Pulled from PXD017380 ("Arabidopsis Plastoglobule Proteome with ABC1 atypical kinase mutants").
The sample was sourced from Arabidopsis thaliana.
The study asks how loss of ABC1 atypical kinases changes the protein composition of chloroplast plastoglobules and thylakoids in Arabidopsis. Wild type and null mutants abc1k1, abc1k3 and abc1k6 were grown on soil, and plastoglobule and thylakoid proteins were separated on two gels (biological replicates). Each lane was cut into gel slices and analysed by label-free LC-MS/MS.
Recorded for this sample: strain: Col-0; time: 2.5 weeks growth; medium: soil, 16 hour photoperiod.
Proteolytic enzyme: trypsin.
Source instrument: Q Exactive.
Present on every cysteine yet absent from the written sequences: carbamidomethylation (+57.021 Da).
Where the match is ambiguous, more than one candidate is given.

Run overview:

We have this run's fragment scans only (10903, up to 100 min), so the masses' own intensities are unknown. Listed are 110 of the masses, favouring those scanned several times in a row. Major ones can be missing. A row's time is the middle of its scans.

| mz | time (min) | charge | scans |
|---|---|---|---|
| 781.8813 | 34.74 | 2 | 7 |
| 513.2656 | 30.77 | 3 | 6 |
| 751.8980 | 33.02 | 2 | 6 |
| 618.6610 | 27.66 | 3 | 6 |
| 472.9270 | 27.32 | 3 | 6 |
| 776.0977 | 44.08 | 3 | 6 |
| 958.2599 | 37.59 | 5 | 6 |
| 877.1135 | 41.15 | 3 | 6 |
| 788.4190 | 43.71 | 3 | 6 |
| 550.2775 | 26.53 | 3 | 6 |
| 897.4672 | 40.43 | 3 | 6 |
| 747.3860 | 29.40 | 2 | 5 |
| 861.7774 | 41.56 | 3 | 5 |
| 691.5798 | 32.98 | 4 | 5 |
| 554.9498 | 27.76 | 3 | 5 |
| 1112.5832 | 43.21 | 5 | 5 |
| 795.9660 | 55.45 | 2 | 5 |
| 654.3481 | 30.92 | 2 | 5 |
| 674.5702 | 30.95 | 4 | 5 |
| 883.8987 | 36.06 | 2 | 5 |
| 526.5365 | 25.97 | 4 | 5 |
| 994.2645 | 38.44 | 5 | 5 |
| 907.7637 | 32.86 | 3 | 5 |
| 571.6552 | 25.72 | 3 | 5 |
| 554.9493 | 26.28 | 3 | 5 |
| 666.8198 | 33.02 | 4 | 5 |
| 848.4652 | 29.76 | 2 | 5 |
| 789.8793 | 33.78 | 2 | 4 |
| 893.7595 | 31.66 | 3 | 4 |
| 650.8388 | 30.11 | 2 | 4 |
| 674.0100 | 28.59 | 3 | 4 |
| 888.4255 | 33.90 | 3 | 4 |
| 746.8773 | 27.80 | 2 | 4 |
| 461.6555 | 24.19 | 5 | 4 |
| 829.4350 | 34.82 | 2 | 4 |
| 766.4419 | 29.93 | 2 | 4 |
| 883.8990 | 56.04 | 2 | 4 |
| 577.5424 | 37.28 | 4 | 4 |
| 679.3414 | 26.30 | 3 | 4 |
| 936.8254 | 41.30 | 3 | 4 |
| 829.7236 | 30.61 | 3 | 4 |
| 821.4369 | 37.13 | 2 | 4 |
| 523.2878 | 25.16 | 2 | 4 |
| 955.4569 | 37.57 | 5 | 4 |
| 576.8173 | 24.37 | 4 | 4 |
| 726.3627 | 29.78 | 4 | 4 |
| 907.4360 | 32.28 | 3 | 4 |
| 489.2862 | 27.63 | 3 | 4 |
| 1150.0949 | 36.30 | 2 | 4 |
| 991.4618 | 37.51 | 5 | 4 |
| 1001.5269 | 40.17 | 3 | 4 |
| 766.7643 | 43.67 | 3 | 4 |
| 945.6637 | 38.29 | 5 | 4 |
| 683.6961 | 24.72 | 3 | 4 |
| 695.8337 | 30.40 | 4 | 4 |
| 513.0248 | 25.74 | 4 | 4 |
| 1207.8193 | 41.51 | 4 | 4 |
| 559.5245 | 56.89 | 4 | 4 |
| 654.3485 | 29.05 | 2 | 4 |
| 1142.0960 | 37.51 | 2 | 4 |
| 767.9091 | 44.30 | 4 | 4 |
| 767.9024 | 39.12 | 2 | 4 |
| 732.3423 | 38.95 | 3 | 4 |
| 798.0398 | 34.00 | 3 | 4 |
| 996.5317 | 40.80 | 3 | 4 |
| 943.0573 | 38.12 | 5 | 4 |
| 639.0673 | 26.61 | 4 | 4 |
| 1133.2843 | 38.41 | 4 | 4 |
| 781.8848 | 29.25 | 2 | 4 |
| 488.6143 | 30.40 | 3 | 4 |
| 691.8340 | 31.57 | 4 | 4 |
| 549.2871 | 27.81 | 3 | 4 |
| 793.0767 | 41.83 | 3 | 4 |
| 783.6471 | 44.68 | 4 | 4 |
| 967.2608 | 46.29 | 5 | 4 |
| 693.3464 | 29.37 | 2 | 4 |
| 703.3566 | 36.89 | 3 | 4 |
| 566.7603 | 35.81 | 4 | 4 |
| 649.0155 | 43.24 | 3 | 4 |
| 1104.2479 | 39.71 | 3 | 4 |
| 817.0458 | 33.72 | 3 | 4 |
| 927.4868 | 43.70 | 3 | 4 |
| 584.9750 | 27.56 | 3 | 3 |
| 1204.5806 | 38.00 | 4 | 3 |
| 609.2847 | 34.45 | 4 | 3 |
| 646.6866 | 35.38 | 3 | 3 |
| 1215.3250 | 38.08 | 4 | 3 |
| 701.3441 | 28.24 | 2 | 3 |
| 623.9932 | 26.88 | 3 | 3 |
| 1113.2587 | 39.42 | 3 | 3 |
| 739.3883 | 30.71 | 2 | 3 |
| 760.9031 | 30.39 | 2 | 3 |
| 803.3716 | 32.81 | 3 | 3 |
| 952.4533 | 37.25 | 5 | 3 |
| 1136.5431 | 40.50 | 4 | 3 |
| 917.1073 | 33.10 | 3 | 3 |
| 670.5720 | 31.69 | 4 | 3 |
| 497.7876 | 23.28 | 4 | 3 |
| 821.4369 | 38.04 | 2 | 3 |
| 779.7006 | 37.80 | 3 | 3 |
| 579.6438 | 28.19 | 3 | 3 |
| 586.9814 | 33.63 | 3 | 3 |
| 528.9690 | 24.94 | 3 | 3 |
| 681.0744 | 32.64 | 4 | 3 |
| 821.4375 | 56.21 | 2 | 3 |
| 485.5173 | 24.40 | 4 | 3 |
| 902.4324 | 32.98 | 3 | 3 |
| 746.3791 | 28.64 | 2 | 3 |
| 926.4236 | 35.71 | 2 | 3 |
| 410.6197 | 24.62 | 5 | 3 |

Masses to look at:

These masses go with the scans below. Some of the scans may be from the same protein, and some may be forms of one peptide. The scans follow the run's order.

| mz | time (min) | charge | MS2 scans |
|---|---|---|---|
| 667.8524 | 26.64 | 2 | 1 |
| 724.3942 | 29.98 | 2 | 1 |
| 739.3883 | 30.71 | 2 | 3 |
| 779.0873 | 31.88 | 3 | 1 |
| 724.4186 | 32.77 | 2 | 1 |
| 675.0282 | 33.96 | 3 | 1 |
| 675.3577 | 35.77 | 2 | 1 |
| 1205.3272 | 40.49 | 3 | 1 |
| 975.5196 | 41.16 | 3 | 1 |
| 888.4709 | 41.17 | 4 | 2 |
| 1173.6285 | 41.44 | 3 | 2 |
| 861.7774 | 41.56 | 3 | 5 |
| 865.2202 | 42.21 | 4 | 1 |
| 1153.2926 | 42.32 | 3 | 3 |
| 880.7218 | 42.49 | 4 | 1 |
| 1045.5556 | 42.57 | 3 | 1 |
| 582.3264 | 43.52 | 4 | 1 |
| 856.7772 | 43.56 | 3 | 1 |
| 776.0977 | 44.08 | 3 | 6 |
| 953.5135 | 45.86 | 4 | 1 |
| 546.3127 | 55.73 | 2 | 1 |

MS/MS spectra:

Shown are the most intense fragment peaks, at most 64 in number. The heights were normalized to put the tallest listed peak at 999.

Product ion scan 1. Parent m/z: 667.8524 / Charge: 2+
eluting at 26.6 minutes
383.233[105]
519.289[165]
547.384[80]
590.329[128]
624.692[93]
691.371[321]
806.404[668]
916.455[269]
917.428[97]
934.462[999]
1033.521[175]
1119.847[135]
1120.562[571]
Annotated peaks: {"383.233": "b4-H2O", "519.289": "y5", "590.329": "y6", "691.371": "y7", "806.404": "y8", "916.455": "y9-H2O", "917.428": "y9-NH3", "934.462": "y9", "1033.521": "y10", "1120.562": "y11"}
Interpretation: LTSVQDTASSVAR [0.99]

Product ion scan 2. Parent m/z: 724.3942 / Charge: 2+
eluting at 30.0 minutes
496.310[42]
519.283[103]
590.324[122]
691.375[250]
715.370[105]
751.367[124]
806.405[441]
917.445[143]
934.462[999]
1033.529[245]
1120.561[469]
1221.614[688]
Compared with scan 1, the neutral mass is about 113.08 Da heavier. Recurring here: that scan's y5, y6, y7, y8, y9, y10 and y11.
Annotated peaks: {"496.310": "b5-H2O", "519.283": "y5", "590.324": "y6", "691.375": "y7", "806.405": "y8", "917.445": "y9-NH3", "934.462": "y9", "1033.529": "y10", "1120.561": "y11", "1221.614": "y12"}
Interpretation: LLTSVQDTASSVAR [0.99]

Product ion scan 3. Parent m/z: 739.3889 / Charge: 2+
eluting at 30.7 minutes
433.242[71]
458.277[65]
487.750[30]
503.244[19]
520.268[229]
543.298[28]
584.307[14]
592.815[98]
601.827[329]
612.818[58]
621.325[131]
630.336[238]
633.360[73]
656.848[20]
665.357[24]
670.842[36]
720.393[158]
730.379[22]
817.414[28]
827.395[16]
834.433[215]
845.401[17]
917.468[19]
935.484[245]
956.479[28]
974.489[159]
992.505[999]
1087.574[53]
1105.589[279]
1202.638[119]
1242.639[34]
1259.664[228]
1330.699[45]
Annotated peaks: {"433.242": "y4", "487.750": "y10-H2O(2+)", "503.244": "y5-NH3", "520.268": "y5", "543.298": "b6", "592.815": "y12-H2O(2+)", "601.827": "y12(2+)", "621.325": "y13-H2O(2+)", "630.336": "y13(2+)", "633.360": "y6", "656.848": "y14-H2O(2+)", "720.393": "y7", "730.379": "parent-H2O(2+)", "817.414": "y8-NH3", "834.433": "y8", "917.468": "y9-H2O", "935.484": "y9", "974.489": "y10-H2O", "992.505": "y10", "1087.574": "y11-H2O", "1105.589": "y11", "1202.638": "y12", "1242.639": "y13-NH3", "1259.664": "y13", "1330.699": "y14"}
Interpretation: FAGPLGTNSISTNAK [0.99]

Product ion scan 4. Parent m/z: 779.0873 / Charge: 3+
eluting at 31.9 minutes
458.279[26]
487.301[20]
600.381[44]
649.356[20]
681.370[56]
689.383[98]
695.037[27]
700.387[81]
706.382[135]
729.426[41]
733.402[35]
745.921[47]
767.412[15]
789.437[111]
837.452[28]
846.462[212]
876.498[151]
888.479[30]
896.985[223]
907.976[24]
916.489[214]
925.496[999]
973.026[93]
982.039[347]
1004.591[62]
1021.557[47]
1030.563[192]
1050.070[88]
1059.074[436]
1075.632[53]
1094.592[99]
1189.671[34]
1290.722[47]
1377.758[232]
Compared with scan 3, this peptide measures about 857.48 Da heavier. Moved by the same mass, divided by the ion's charge: scan 3's y4 to 1290.722 (y11 here), y5 to 1377.758 (y12 here), y12(2+) to 1030.563 (y19(2+) here), y13(2+) to 1059.074 (y20(2+) here).
Annotated peaks: {"487.301": "y4", "600.381": "y5", "689.383": "y12(2+)", "706.382": "y20(3+)", "729.426": "y6", "745.921": "y13(2+)", "789.437": "y14(2+)", "837.452": "y15-H2O(2+)", "846.462": "y15(2+)", "876.498": "y7", "888.479": "y16-NH3(2+)", "896.985": "y16(2+)", "916.489": "y17-H2O(2+)", "925.496": "y17(2+)", "973.026": "y18-H2O(2+)", "982.039": "y18(2+)", "1004.591": "y8", "1021.557": "y19-H2O(2+)", "1030.563": "y19(2+)", "1050.070": "y20-H2O(2+)", "1059.074": "y20(2+)", "1075.632": "y9", "1094.592": "y21(2+)", "1189.671": "y10", "1290.722": "y11", "1377.758": "y12"}
Interpretation: FAGPLGTNSISTNAKFEIRSPK [0.99]

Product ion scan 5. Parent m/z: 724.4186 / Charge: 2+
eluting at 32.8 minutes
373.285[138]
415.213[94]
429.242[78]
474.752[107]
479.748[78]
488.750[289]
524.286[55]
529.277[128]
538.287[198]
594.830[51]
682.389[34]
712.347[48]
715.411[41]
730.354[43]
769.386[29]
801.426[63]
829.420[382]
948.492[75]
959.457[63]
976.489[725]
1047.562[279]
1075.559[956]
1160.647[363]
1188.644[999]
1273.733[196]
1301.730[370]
Annotated peaks: {"373.285": "y3", "415.213": "b9(2+)", "479.748": "b10-H2O(2+)", "488.750": "b10(2+)", "529.277": "b5", "538.287": "b11(2+)", "594.830": "b12(2+)", "712.347": "b8-H2O", "715.411": "parent-H2O(2+)", "730.354": "b8", "801.426": "a9", "829.420": "b9", "948.492": "a10", "959.457": "b10-NH3", "976.489": "b10", "1047.562": "a11", "1075.559": "b11", "1160.647": "a12", "1188.644": "b12", "1273.733": "a13", "1301.730": "b13"}
Interpretation: ISRGDGGSVFVLIK [0.99]

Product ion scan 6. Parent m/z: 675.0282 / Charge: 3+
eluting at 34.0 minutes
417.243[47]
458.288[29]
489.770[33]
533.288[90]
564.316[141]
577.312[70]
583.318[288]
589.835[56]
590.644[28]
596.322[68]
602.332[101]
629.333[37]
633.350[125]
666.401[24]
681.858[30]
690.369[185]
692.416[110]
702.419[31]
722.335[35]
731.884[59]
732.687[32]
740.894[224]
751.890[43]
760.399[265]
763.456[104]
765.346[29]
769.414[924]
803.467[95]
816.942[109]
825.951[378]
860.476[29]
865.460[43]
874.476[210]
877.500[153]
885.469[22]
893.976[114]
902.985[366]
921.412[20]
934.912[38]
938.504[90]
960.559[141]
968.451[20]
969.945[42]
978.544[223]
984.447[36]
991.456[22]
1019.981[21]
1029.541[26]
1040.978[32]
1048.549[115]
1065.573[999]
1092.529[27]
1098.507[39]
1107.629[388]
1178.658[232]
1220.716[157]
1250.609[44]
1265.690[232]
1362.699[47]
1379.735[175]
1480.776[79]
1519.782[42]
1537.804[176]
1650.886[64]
Compared with scan 4, this peptide measures about 312.18 Da lighter. Shifted by that mass: scan 4's y6 to 417.243 (y3 here), y7 to 564.316 (y4 here), y8 to 692.416 (y5 here), y9 to 763.456 (y6 here), y10 to 877.500 (y7 here).
Annotated peaks: {"417.243": "y3", "489.770": "y8(2+)", "533.288": "y9(2+)", "564.316": "y4", "583.318": "y16(3+)", "589.835": "y10(2+)", "633.350": "y11(2+)", "681.858": "y12-NH3(2+)", "690.369": "y12(2+)", "692.416": "y5", "731.884": "y13-H2O(2+)", "740.894": "y13(2+)", "760.399": "y14-H2O(2+)", "763.456": "y6", "769.414": "y14(2+)", "816.942": "y15-H2O(2+)", "825.951": "y15(2+)", "860.476": "y7-NH3", "865.460": "y16-H2O(2+)", "874.476": "y16(2+)", "877.500": "y7", "893.976": "y17-H2O(2+)", "902.985": "y17(2+)", "938.504": "y18(2+)", "978.544": "y8", "1048.549": "y9-NH3", "1065.573": "y9", "1178.658": "y10", "1265.690": "y11", "1362.699": "y12-NH3", "1379.735": "y12", "1480.776": "y13", "1519.782": "y14-H2O", "1537.804": "y14", "1650.886": "y15"}
Interpretation: FAGPLGTNSISTNAKFEIR [0.99]

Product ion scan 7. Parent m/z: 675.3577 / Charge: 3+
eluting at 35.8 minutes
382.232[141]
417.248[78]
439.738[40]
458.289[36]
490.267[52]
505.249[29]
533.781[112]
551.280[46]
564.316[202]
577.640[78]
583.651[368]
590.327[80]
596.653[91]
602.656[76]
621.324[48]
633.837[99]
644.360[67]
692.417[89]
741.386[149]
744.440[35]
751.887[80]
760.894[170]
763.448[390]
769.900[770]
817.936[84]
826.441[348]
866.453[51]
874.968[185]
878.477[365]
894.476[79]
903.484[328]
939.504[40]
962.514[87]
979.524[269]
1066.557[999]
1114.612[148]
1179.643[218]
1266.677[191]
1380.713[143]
Compared with scan 6, the neutral mass is about 0.99 Da heavier. Shared peaks include that scan's y3, y4, y5 and y6. Shifted by that mass, divided by the ion's charge: scan 6's y7 to 878.477, y8 to 979.524, y8(2+) to 490.267, y9 to 1066.557, y9(2+) to 533.781.
Annotated peaks: {"382.232": "y6(2+)", "417.248": "y3", "439.738": "y7(2+)", "490.267": "y8(2+)", "533.781": "y9(2+)", "564.316": "y4", "583.651": "y16(3+)", "590.327": "y10(2+)", "602.656": "y17(3+)", "633.837": "y11(2+)", "692.417": "y5", "741.386": "y13(2+)", "760.894": "y14-H2O(2+)", "763.448": "y6", "769.900": "y14(2+)", "817.936": "y15-NH3(2+)", "826.441": "y15(2+)", "866.453": "y16-NH3(2+)", "874.968": "y16(2+)", "878.477": "y7", "894.476": "y17-H2O(2+)", "903.484": "y17(2+)", "962.514": "y8-NH3", "979.524": "y8", "1066.557": "y9", "1179.643": "y10", "1266.677": "y11", "1380.713": "y12"}
Interpretation: FAGPLGTNSISTN(deam)AKFEIR [0.99]

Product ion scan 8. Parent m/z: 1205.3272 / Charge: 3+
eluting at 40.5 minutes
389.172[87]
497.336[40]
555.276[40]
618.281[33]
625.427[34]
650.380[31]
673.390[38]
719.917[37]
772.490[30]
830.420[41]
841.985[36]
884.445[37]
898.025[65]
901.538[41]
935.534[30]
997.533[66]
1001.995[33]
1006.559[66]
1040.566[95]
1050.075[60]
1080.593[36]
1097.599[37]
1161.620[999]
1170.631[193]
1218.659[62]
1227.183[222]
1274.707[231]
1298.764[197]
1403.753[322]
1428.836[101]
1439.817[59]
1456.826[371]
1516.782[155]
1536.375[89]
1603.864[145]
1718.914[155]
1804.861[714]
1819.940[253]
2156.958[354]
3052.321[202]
Annotated peaks: {"618.281": "internal PEYVE", "625.427": "b5", "673.390": "y6", "719.917": "b13-H2O(2+)", "772.490": "b6", "898.025": "b16(2+)", "901.538": "b7", "935.534": "y8", "997.533": "b18-NH3(2+)", "1040.566": "b19-H2O(2+)", "1097.599": "b20-NH3(2+)", "1161.620": "y10", "1170.631": "b21(2+)", "1218.659": "b22-NH3(2+)", "1227.183": "b22(2+)", "1274.707": "y11", "1298.764": "b11", "1403.753": "y12", "1428.836": "a13", "1439.817": "b13-NH3", "1456.826": "b13", "1603.864": "y14", "1718.914": "y15", "1819.940": "y16"}
Interpretation: RVQIKFEQGVIGTPQLTDSIEIPEYVEVLGQK [0.90]

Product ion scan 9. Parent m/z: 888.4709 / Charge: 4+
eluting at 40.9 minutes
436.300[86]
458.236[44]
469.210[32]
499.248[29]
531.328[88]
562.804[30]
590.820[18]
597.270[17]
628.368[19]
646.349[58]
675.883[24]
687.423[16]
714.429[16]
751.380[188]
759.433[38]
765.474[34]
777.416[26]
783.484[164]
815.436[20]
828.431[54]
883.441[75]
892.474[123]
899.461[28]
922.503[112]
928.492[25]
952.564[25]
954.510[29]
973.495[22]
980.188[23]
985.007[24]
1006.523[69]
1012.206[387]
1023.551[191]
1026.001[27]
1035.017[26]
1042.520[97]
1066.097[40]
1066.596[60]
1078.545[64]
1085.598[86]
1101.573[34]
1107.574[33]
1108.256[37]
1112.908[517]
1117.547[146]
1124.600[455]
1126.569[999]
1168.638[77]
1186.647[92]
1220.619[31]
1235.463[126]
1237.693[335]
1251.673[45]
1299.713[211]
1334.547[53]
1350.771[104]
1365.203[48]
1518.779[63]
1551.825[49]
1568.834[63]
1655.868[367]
Annotated peaks: {"499.248": "b5-H2O", "531.328": "y4", "562.804": "y9(2+)", "646.349": "y5", "675.883": "y11(2+)", "751.380": "y19(3+)", "759.433": "y6", "828.431": "y13(2+)", "892.474": "y14(2+)", "922.503": "y7", "952.564": "b9", "985.007": "y16(2+)", "1006.523": "y8-NH3", "1012.206": "y26(3+)", "1023.551": "y8", "1042.520": "y17(2+)", "1107.574": "y9-NH3", "1112.908": "y29(3+)", "1117.547": "y19-H2O(2+)", "1124.600": "y9", "1126.569": "y19(2+)", "1168.638": "b11-H2O", "1186.647": "b11", "1237.693": "y10", "1299.713": "b12", "1350.771": "y11", "1551.825": "y12-NH3", "1568.834": "y12", "1655.868": "y13"}
Interpretation: TISSQPPLKFSLPADNAQSW(diox)LLTTYLDKDIR [0.90]

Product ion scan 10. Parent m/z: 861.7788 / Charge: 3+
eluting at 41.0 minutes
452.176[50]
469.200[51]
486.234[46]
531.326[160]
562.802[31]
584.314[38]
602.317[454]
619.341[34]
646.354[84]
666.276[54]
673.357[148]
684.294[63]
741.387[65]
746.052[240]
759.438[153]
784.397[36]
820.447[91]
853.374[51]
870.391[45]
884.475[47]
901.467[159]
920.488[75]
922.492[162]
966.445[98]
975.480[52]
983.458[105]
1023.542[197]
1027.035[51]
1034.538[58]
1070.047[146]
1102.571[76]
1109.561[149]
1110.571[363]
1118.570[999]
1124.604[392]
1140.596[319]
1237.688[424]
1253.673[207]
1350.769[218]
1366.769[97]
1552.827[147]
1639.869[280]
Against scan 9, the neutral mass is about 967.54 Da lighter. The peaks in common include scan 9's y5, y6, y7, y8, y9, y9(2+), y10 and y11.
Annotated peaks: {"531.326": "y4", "562.802": "y9(2+)", "619.341": "y10(2+)", "646.354": "y5", "746.052": "y19(3+)", "759.438": "y6", "820.447": "y13(2+)", "884.475": "y14(2+)", "922.492": "y7", "1023.542": "y8", "1034.538": "y17(2+)", "1070.047": "y18(2+)", "1109.561": "y19-H2O(2+)", "1118.570": "y19(2+)", "1124.604": "y9", "1237.688": "y10", "1350.769": "y11", "1552.827": "y12", "1639.869": "y13"}
Interpretation: FSLPADNAQSW(ox)LLTTYLDKDIR [0.75]

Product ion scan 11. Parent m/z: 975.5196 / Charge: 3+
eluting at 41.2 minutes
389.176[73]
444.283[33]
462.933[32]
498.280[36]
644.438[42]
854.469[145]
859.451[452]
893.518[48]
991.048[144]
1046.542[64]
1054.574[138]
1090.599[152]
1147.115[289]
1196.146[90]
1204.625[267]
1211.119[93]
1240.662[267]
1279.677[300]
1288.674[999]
Annotated peaks: {"859.451": "y22(3+)", "1054.574": "y17(2+)", "1147.115": "y19(2+)", "1204.625": "y20(2+)", "1279.677": "y22-H2O(2+)", "1288.674": "y22(2+)"}
Interpretation: FSLPADNAQSWLLTTYLDKDIRISR at M+1 [0.60]

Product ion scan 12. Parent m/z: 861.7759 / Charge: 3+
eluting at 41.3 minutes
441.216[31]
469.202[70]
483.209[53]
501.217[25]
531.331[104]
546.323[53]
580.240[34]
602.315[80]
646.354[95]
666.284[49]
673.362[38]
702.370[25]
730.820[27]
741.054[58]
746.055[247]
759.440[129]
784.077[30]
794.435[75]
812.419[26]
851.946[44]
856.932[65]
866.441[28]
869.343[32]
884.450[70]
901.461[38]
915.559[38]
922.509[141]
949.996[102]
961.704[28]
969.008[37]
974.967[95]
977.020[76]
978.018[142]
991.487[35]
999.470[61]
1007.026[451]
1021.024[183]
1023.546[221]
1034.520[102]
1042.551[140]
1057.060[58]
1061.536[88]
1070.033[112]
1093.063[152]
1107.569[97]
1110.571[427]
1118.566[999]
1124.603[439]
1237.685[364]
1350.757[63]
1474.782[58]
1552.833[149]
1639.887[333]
Relative to scan 9, the neutral mass is about 967.55 Da lighter. The peaks in common include scan 9's y4, y5, y6, y7, y8, y9, y10 and y11.
Annotated peaks: {"469.202": "internal PADNA", "531.331": "y4", "646.354": "y5", "759.440": "y6", "884.450": "y14(2+)", "922.509": "y7", "977.020": "y16(2+)", "1023.546": "y8", "1034.520": "y17(2+)", "1061.536": "y18-NH3(2+)", "1070.033": "y18(2+)", "1107.569": "y9-NH3", "1118.566": "y19(2+)", "1124.603": "y9", "1237.685": "y10", "1350.757": "y11", "1552.833": "y12", "1639.887": "y13"}
Interpretation: FSLPADNAQSW(ox)LLTTYLDKDIR [0.90]

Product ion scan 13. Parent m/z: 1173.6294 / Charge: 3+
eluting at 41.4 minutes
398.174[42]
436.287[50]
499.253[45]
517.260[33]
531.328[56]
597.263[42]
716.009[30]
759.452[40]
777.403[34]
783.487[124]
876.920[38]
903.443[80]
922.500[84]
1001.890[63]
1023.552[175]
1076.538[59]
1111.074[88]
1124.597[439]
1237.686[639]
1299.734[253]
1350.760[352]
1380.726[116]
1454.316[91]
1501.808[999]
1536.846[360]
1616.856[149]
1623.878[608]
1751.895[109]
Against scan 9, the neutral mass is about 31.99 Da lighter. Recurring here: that scan's b12, y4, y7, y8, y9, y10 and y11. Moved by the same mass: scan 9's y12 to 1536.846, y13 to 1623.878.
Annotated peaks: {"499.253": "b5-H2O", "517.260": "b5", "531.328": "y4", "597.263": "internal PADNAQ", "922.500": "y7", "1023.552": "y8", "1076.538": "b20-NH3(2+)", "1124.597": "y9", "1237.686": "y10", "1299.734": "b12", "1350.760": "y11", "1380.726": "b25(2+)", "1501.808": "y26(2+)", "1536.846": "y12", "1623.878": "y13"}
Interpretation: TISSQPPLKFSLPADNAQSWLLTTYLDKDIR [0.90]

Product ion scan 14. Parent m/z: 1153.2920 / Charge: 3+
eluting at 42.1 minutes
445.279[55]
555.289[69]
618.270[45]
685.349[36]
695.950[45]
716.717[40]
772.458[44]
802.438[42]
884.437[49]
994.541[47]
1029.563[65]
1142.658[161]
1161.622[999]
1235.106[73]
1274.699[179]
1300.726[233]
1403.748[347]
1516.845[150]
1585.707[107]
Relative to scan 8, this peptide measures about 156.11 Da lighter. Shared peaks include scan 8's y10, y11 and y12. Shifted by that mass: that scan's b11 to 1142.658 (b10 here), b13 to 1300.726 (b12 here).
Annotated peaks: {"445.279": "y4", "772.458": "y7", "802.438": "y14(2+)", "1029.563": "b9", "1142.658": "b10", "1161.622": "y10", "1274.699": "y11", "1300.726": "b12", "1403.748": "y12", "1516.845": "y13"}
Interpretation: VQIKFEQGVIGTPQLTDSIEIPEYVEVLGQK [0.90]

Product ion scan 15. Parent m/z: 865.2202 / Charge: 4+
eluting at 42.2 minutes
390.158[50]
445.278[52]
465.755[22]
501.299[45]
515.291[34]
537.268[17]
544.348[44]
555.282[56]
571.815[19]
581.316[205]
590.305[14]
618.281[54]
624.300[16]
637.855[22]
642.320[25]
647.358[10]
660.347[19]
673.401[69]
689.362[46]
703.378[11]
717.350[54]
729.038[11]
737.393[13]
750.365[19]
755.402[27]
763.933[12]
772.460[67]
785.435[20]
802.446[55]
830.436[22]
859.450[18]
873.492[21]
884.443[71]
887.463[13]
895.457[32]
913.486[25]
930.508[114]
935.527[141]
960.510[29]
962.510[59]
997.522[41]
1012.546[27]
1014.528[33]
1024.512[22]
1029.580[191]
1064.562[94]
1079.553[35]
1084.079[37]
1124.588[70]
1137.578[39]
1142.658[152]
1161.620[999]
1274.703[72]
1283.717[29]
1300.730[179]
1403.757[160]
The same neutral mass as scan 14, at another charge and at about the same time. The peaks in common include that scan's b10, b12, y4, y7, y10, y11, y12 and y14(2+).
Annotated peaks: {"445.278": "y4", "465.755": "b8(2+)", "515.291": "b9(2+)", "544.348": "y5", "555.282": "internal PQLTD", "581.316": "y10(2+)", "618.281": "internal PEYVE", "637.855": "y11(2+)", "673.401": "y6", "717.350": "internal PEYVEV", "772.460": "y7", "802.446": "y14(2+)", "873.492": "b7", "913.486": "b8-NH3", "930.508": "b8", "935.527": "y8", "962.510": "b18-H2O(2+)", "1012.546": "b9-NH3", "1029.580": "b9", "1064.562": "y9", "1079.553": "y19(2+)", "1084.079": "b20-NH3(2+)", "1142.658": "b10", "1161.620": "y10", "1274.703": "y11", "1283.717": "b12-NH3", "1300.730": "b12", "1403.757": "y12"}
Interpretation: VQIKFEQGVIGTPQLTDSIEIPEYVEVLGQK [0.99]

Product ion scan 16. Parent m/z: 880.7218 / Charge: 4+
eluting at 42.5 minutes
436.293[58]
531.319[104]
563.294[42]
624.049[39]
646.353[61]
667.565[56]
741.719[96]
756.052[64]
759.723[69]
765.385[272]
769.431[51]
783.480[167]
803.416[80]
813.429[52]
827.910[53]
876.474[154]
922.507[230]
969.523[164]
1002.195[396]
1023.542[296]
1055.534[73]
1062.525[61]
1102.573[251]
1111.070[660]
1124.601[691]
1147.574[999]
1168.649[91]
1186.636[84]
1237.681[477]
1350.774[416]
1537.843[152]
Against scan 13, the neutral mass is about 0.99 Da heavier. Shared peaks include scan 13's y4, y7, y8, y9, y10 and y11.
Annotated peaks: {"436.293": "internal PPLK", "531.319": "y4", "646.353": "y5", "876.474": "y14(2+)", "922.507": "y7", "969.523": "y25(3+)", "1023.542": "y8", "1062.525": "y18(2+)", "1102.573": "y29(3+)", "1111.070": "y19(2+)", "1124.601": "y9", "1168.649": "b11-H2O", "1186.636": "b11", "1237.681": "y10", "1350.774": "y11"}
Interpretation: TISSQPPLKFSLPADN(deam)AQSWLLTTYLDKDIR [0.55]; or TISSQPPLKFSLPADNAQSWLLTTYLDKDIR at M+1 [0.25]
A deamidated peptide is hard to tell from a heavier isotope of the unmodified one.

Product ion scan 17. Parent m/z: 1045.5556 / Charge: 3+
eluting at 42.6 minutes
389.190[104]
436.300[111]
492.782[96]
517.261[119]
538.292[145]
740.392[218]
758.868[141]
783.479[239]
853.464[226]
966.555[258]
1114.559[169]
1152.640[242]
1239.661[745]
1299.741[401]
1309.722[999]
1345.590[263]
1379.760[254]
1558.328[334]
Compared with scan 13, this peptide measures about 384.22 Da lighter. The peaks in common include scan 13's b5 and b12. Shifted by that mass: scan 13's y7 to 538.292 (y4 here), y9 to 740.392 (y6 here), y10 to 853.464 (y7 here), y11 to 966.555 (y8 here), y12 to 1152.640 (y9 here).
Annotated peaks: {"517.261": "b5", "538.292": "y4", "740.392": "y6", "853.464": "y7", "966.555": "y8", "1152.640": "y9", "1239.661": "y10", "1299.741": "b12", "1309.722": "y23(2+)", "1379.760": "b13-NH3"}
Interpretation: TISSQPPLKFSLPADNAQSWLLTTYLDK [0.90]

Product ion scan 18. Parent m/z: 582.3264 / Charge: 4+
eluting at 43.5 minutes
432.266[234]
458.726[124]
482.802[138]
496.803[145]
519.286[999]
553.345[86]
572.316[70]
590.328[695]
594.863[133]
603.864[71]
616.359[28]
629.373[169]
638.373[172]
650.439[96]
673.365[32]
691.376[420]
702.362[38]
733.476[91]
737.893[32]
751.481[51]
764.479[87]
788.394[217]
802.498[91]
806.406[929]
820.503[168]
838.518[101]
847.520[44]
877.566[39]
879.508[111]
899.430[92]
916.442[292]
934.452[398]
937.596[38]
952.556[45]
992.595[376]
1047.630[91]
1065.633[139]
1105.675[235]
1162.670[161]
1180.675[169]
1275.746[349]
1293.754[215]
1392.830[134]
Against scan 2, the neutral mass is about 878.50 Da heavier. Recurring here: that scan's y5, y6, y7, y8 and y9.
Annotated peaks: {"458.726": "y9-H2O(2+)", "496.803": "b9(2+)", "519.286": "y5", "553.345": "b10(2+)", "572.316": "y6-H2O", "590.328": "y6", "594.863": "b11-H2O(2+)", "603.864": "b11(2+)", "638.373": "b12-H2O(2+)", "650.439": "internal PIRGLL", "673.365": "y7-H2O", "691.376": "y7", "788.394": "y8-H2O", "806.406": "y8", "879.508": "b8", "916.442": "y9-H2O", "934.452": "y9", "992.595": "b9", "1105.675": "b10", "1275.746": "b12-H2O", "1293.754": "b12", "1392.830": "b13"}
Interpretation: IDLNPIRGLLTSVQDTASSVAR [0.90]

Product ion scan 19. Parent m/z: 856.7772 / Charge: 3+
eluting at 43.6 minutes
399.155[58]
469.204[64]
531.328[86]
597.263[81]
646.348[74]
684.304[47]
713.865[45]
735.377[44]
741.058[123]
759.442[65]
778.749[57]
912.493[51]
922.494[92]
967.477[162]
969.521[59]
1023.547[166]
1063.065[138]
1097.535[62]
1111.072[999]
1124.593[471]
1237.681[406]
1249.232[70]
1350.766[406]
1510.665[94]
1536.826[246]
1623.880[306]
Relative to scan 12, the neutral mass is about 15.00 Da lighter. Recurring here: that scan's y4, y5, y6, y7, y8, y9, y10 and y11. Moved by the same mass, divided by the ion's charge: scan 12's y16(2+) to 969.521, y19(2+) to 1111.072.
Annotated peaks: {"399.155": "internal PADN(deam)", "531.328": "y4", "646.348": "y5", "759.442": "y6", "922.494": "y7", "969.521": "y16(2+)", "1023.547": "y8", "1111.072": "y19(2+)", "1124.593": "y9", "1237.681": "y10", "1350.766": "y11", "1536.826": "y12", "1623.880": "y13"}
Interpretation: FSLPADN(deam)AQSWLLTTYLDKDIR [0.75]; or FSLPADNAQ(deam)SWLLTTYLDKDIR [0.25]
These differ only in where the modification sits.

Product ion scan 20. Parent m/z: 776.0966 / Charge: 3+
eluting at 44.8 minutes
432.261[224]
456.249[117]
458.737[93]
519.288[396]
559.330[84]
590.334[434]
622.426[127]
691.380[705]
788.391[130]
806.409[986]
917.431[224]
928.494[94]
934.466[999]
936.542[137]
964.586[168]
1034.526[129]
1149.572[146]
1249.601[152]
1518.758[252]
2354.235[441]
The same neutral mass as scan 18, in a different charge state. Shared peaks include scan 18's y5, y6, y7, y8 and y9.
Annotated peaks: {"432.261": "y4", "456.249": "b4", "458.737": "y9-H2O(2+)", "519.288": "y5", "590.334": "y6", "691.380": "y7", "788.391": "y8-H2O", "806.409": "y8", "934.466": "y9"}
Interpretation: IDLNPIRGLLTSVQDTASSVAR [0.90]

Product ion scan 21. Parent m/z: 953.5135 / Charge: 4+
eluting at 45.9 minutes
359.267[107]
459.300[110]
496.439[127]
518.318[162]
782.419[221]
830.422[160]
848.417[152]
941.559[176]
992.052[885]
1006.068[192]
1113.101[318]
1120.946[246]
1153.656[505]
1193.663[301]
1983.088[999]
Annotated peaks: {"992.052": "y17(2+)", "1113.101": "y19(2+)", "1153.656": "y10", "1983.088": "y17"}
Interpretation: FEQGVIGTPQLTDSIEIPEYVEVLGQKIDLNPIR [0.60]

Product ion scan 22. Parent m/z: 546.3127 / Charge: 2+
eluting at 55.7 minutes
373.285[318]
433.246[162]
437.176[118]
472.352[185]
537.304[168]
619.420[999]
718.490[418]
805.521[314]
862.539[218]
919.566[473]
Annotated peaks: {"373.285": "y3", "433.246": "internal SVFV", "472.352": "y4", "537.304": "parent-H2O(2+)", "619.420": "y5", "718.490": "y6", "805.521": "y7", "862.539": "y8", "919.566": "y9"}
Interpretation: GDGGSVFVLIK [0.99]

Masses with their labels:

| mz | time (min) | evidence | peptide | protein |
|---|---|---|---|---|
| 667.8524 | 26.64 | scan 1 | LTSVQDTASSVAR | PAP2 (or a close relative) |
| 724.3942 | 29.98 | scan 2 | LLTSVQDTASSVAR | PAP2 (or a close relative) |
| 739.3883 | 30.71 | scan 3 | FAGPLGTNSISTNAK | PAP2 |
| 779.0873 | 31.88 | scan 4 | FAGPLGTNSISTNAKFEIRSPK | PAP2 |
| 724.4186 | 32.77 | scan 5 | ISRGDGGSVFVLIK | PAP2 |
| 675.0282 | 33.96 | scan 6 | FAGPLGTNSISTNAKFEIR | PAP2 |
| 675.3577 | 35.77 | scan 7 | FAGPLGTNSISTN(deam)AKFEIR | PAP2 |
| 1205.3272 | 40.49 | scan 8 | RVQIKFEQGVIGTPQLTDSIEIPEYVEVLGQK | PAP2 |
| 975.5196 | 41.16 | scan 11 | FSLPADNAQSWLLTTYLDKDIRISR at M+1 (uncertain) | PAP2, if the peptide is right |
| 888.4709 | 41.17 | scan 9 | TISSQPPLKFSLPADNAQSW(diox)LLTTYLDKDIR | PAP2 |
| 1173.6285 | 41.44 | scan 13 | TISSQPPLKFSLPADNAQSWLLTTYLDKDIR | PAP2 |
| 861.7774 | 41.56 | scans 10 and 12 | FSLPADNAQSW(ox)LLTTYLDKDIR | PAP2 |
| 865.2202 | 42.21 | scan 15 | VQIKFEQGVIGTPQLTDSIEIPEYVEVLGQK | PAP2 |
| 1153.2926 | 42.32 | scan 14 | VQIKFEQGVIGTPQLTDSIEIPEYVEVLGQK | PAP2 |
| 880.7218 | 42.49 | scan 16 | TISSQPPLKFSLPADN(deam)AQSWLLTTYLDKDIR (uncertain) | PAP2, if the peptide is right |
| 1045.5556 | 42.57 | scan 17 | TISSQPPLKFSLPADNAQSWLLTTYLDK | PAP2 |
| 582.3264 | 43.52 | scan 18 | IDLNPIRGLLTSVQDTASSVAR | PAP2 |
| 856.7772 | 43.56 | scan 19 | FSLPADN(deam)AQSWLLTTYLDKDIR (site uncertain) | PAP2 |
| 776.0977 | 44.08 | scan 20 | IDLNPIRGLLTSVQDTASSVAR | PAP2 |
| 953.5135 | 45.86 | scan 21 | FEQGVIGTPQLTDSIEIPEYVEVLGQKIDLNPIR (uncertain) | PAP2, if the peptide is right |
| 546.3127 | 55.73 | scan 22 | GDGGSVFVLIK | PAP2 |

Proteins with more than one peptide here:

- Scans 1, 2, 3, 4, 5, 6, 7, 8, 9, 12, 13, 14, 15, 17, 18, 19, 20 and 22: 13 peptides of Probable plastid-lipid-associated protein 2, chloroplastic (PAP2, O49629). These scans cover residues 182-302 of its 310 residues. 2 of the peptides could also come from a close relative. Scans 10, 11, 16 and 21 may belong here too.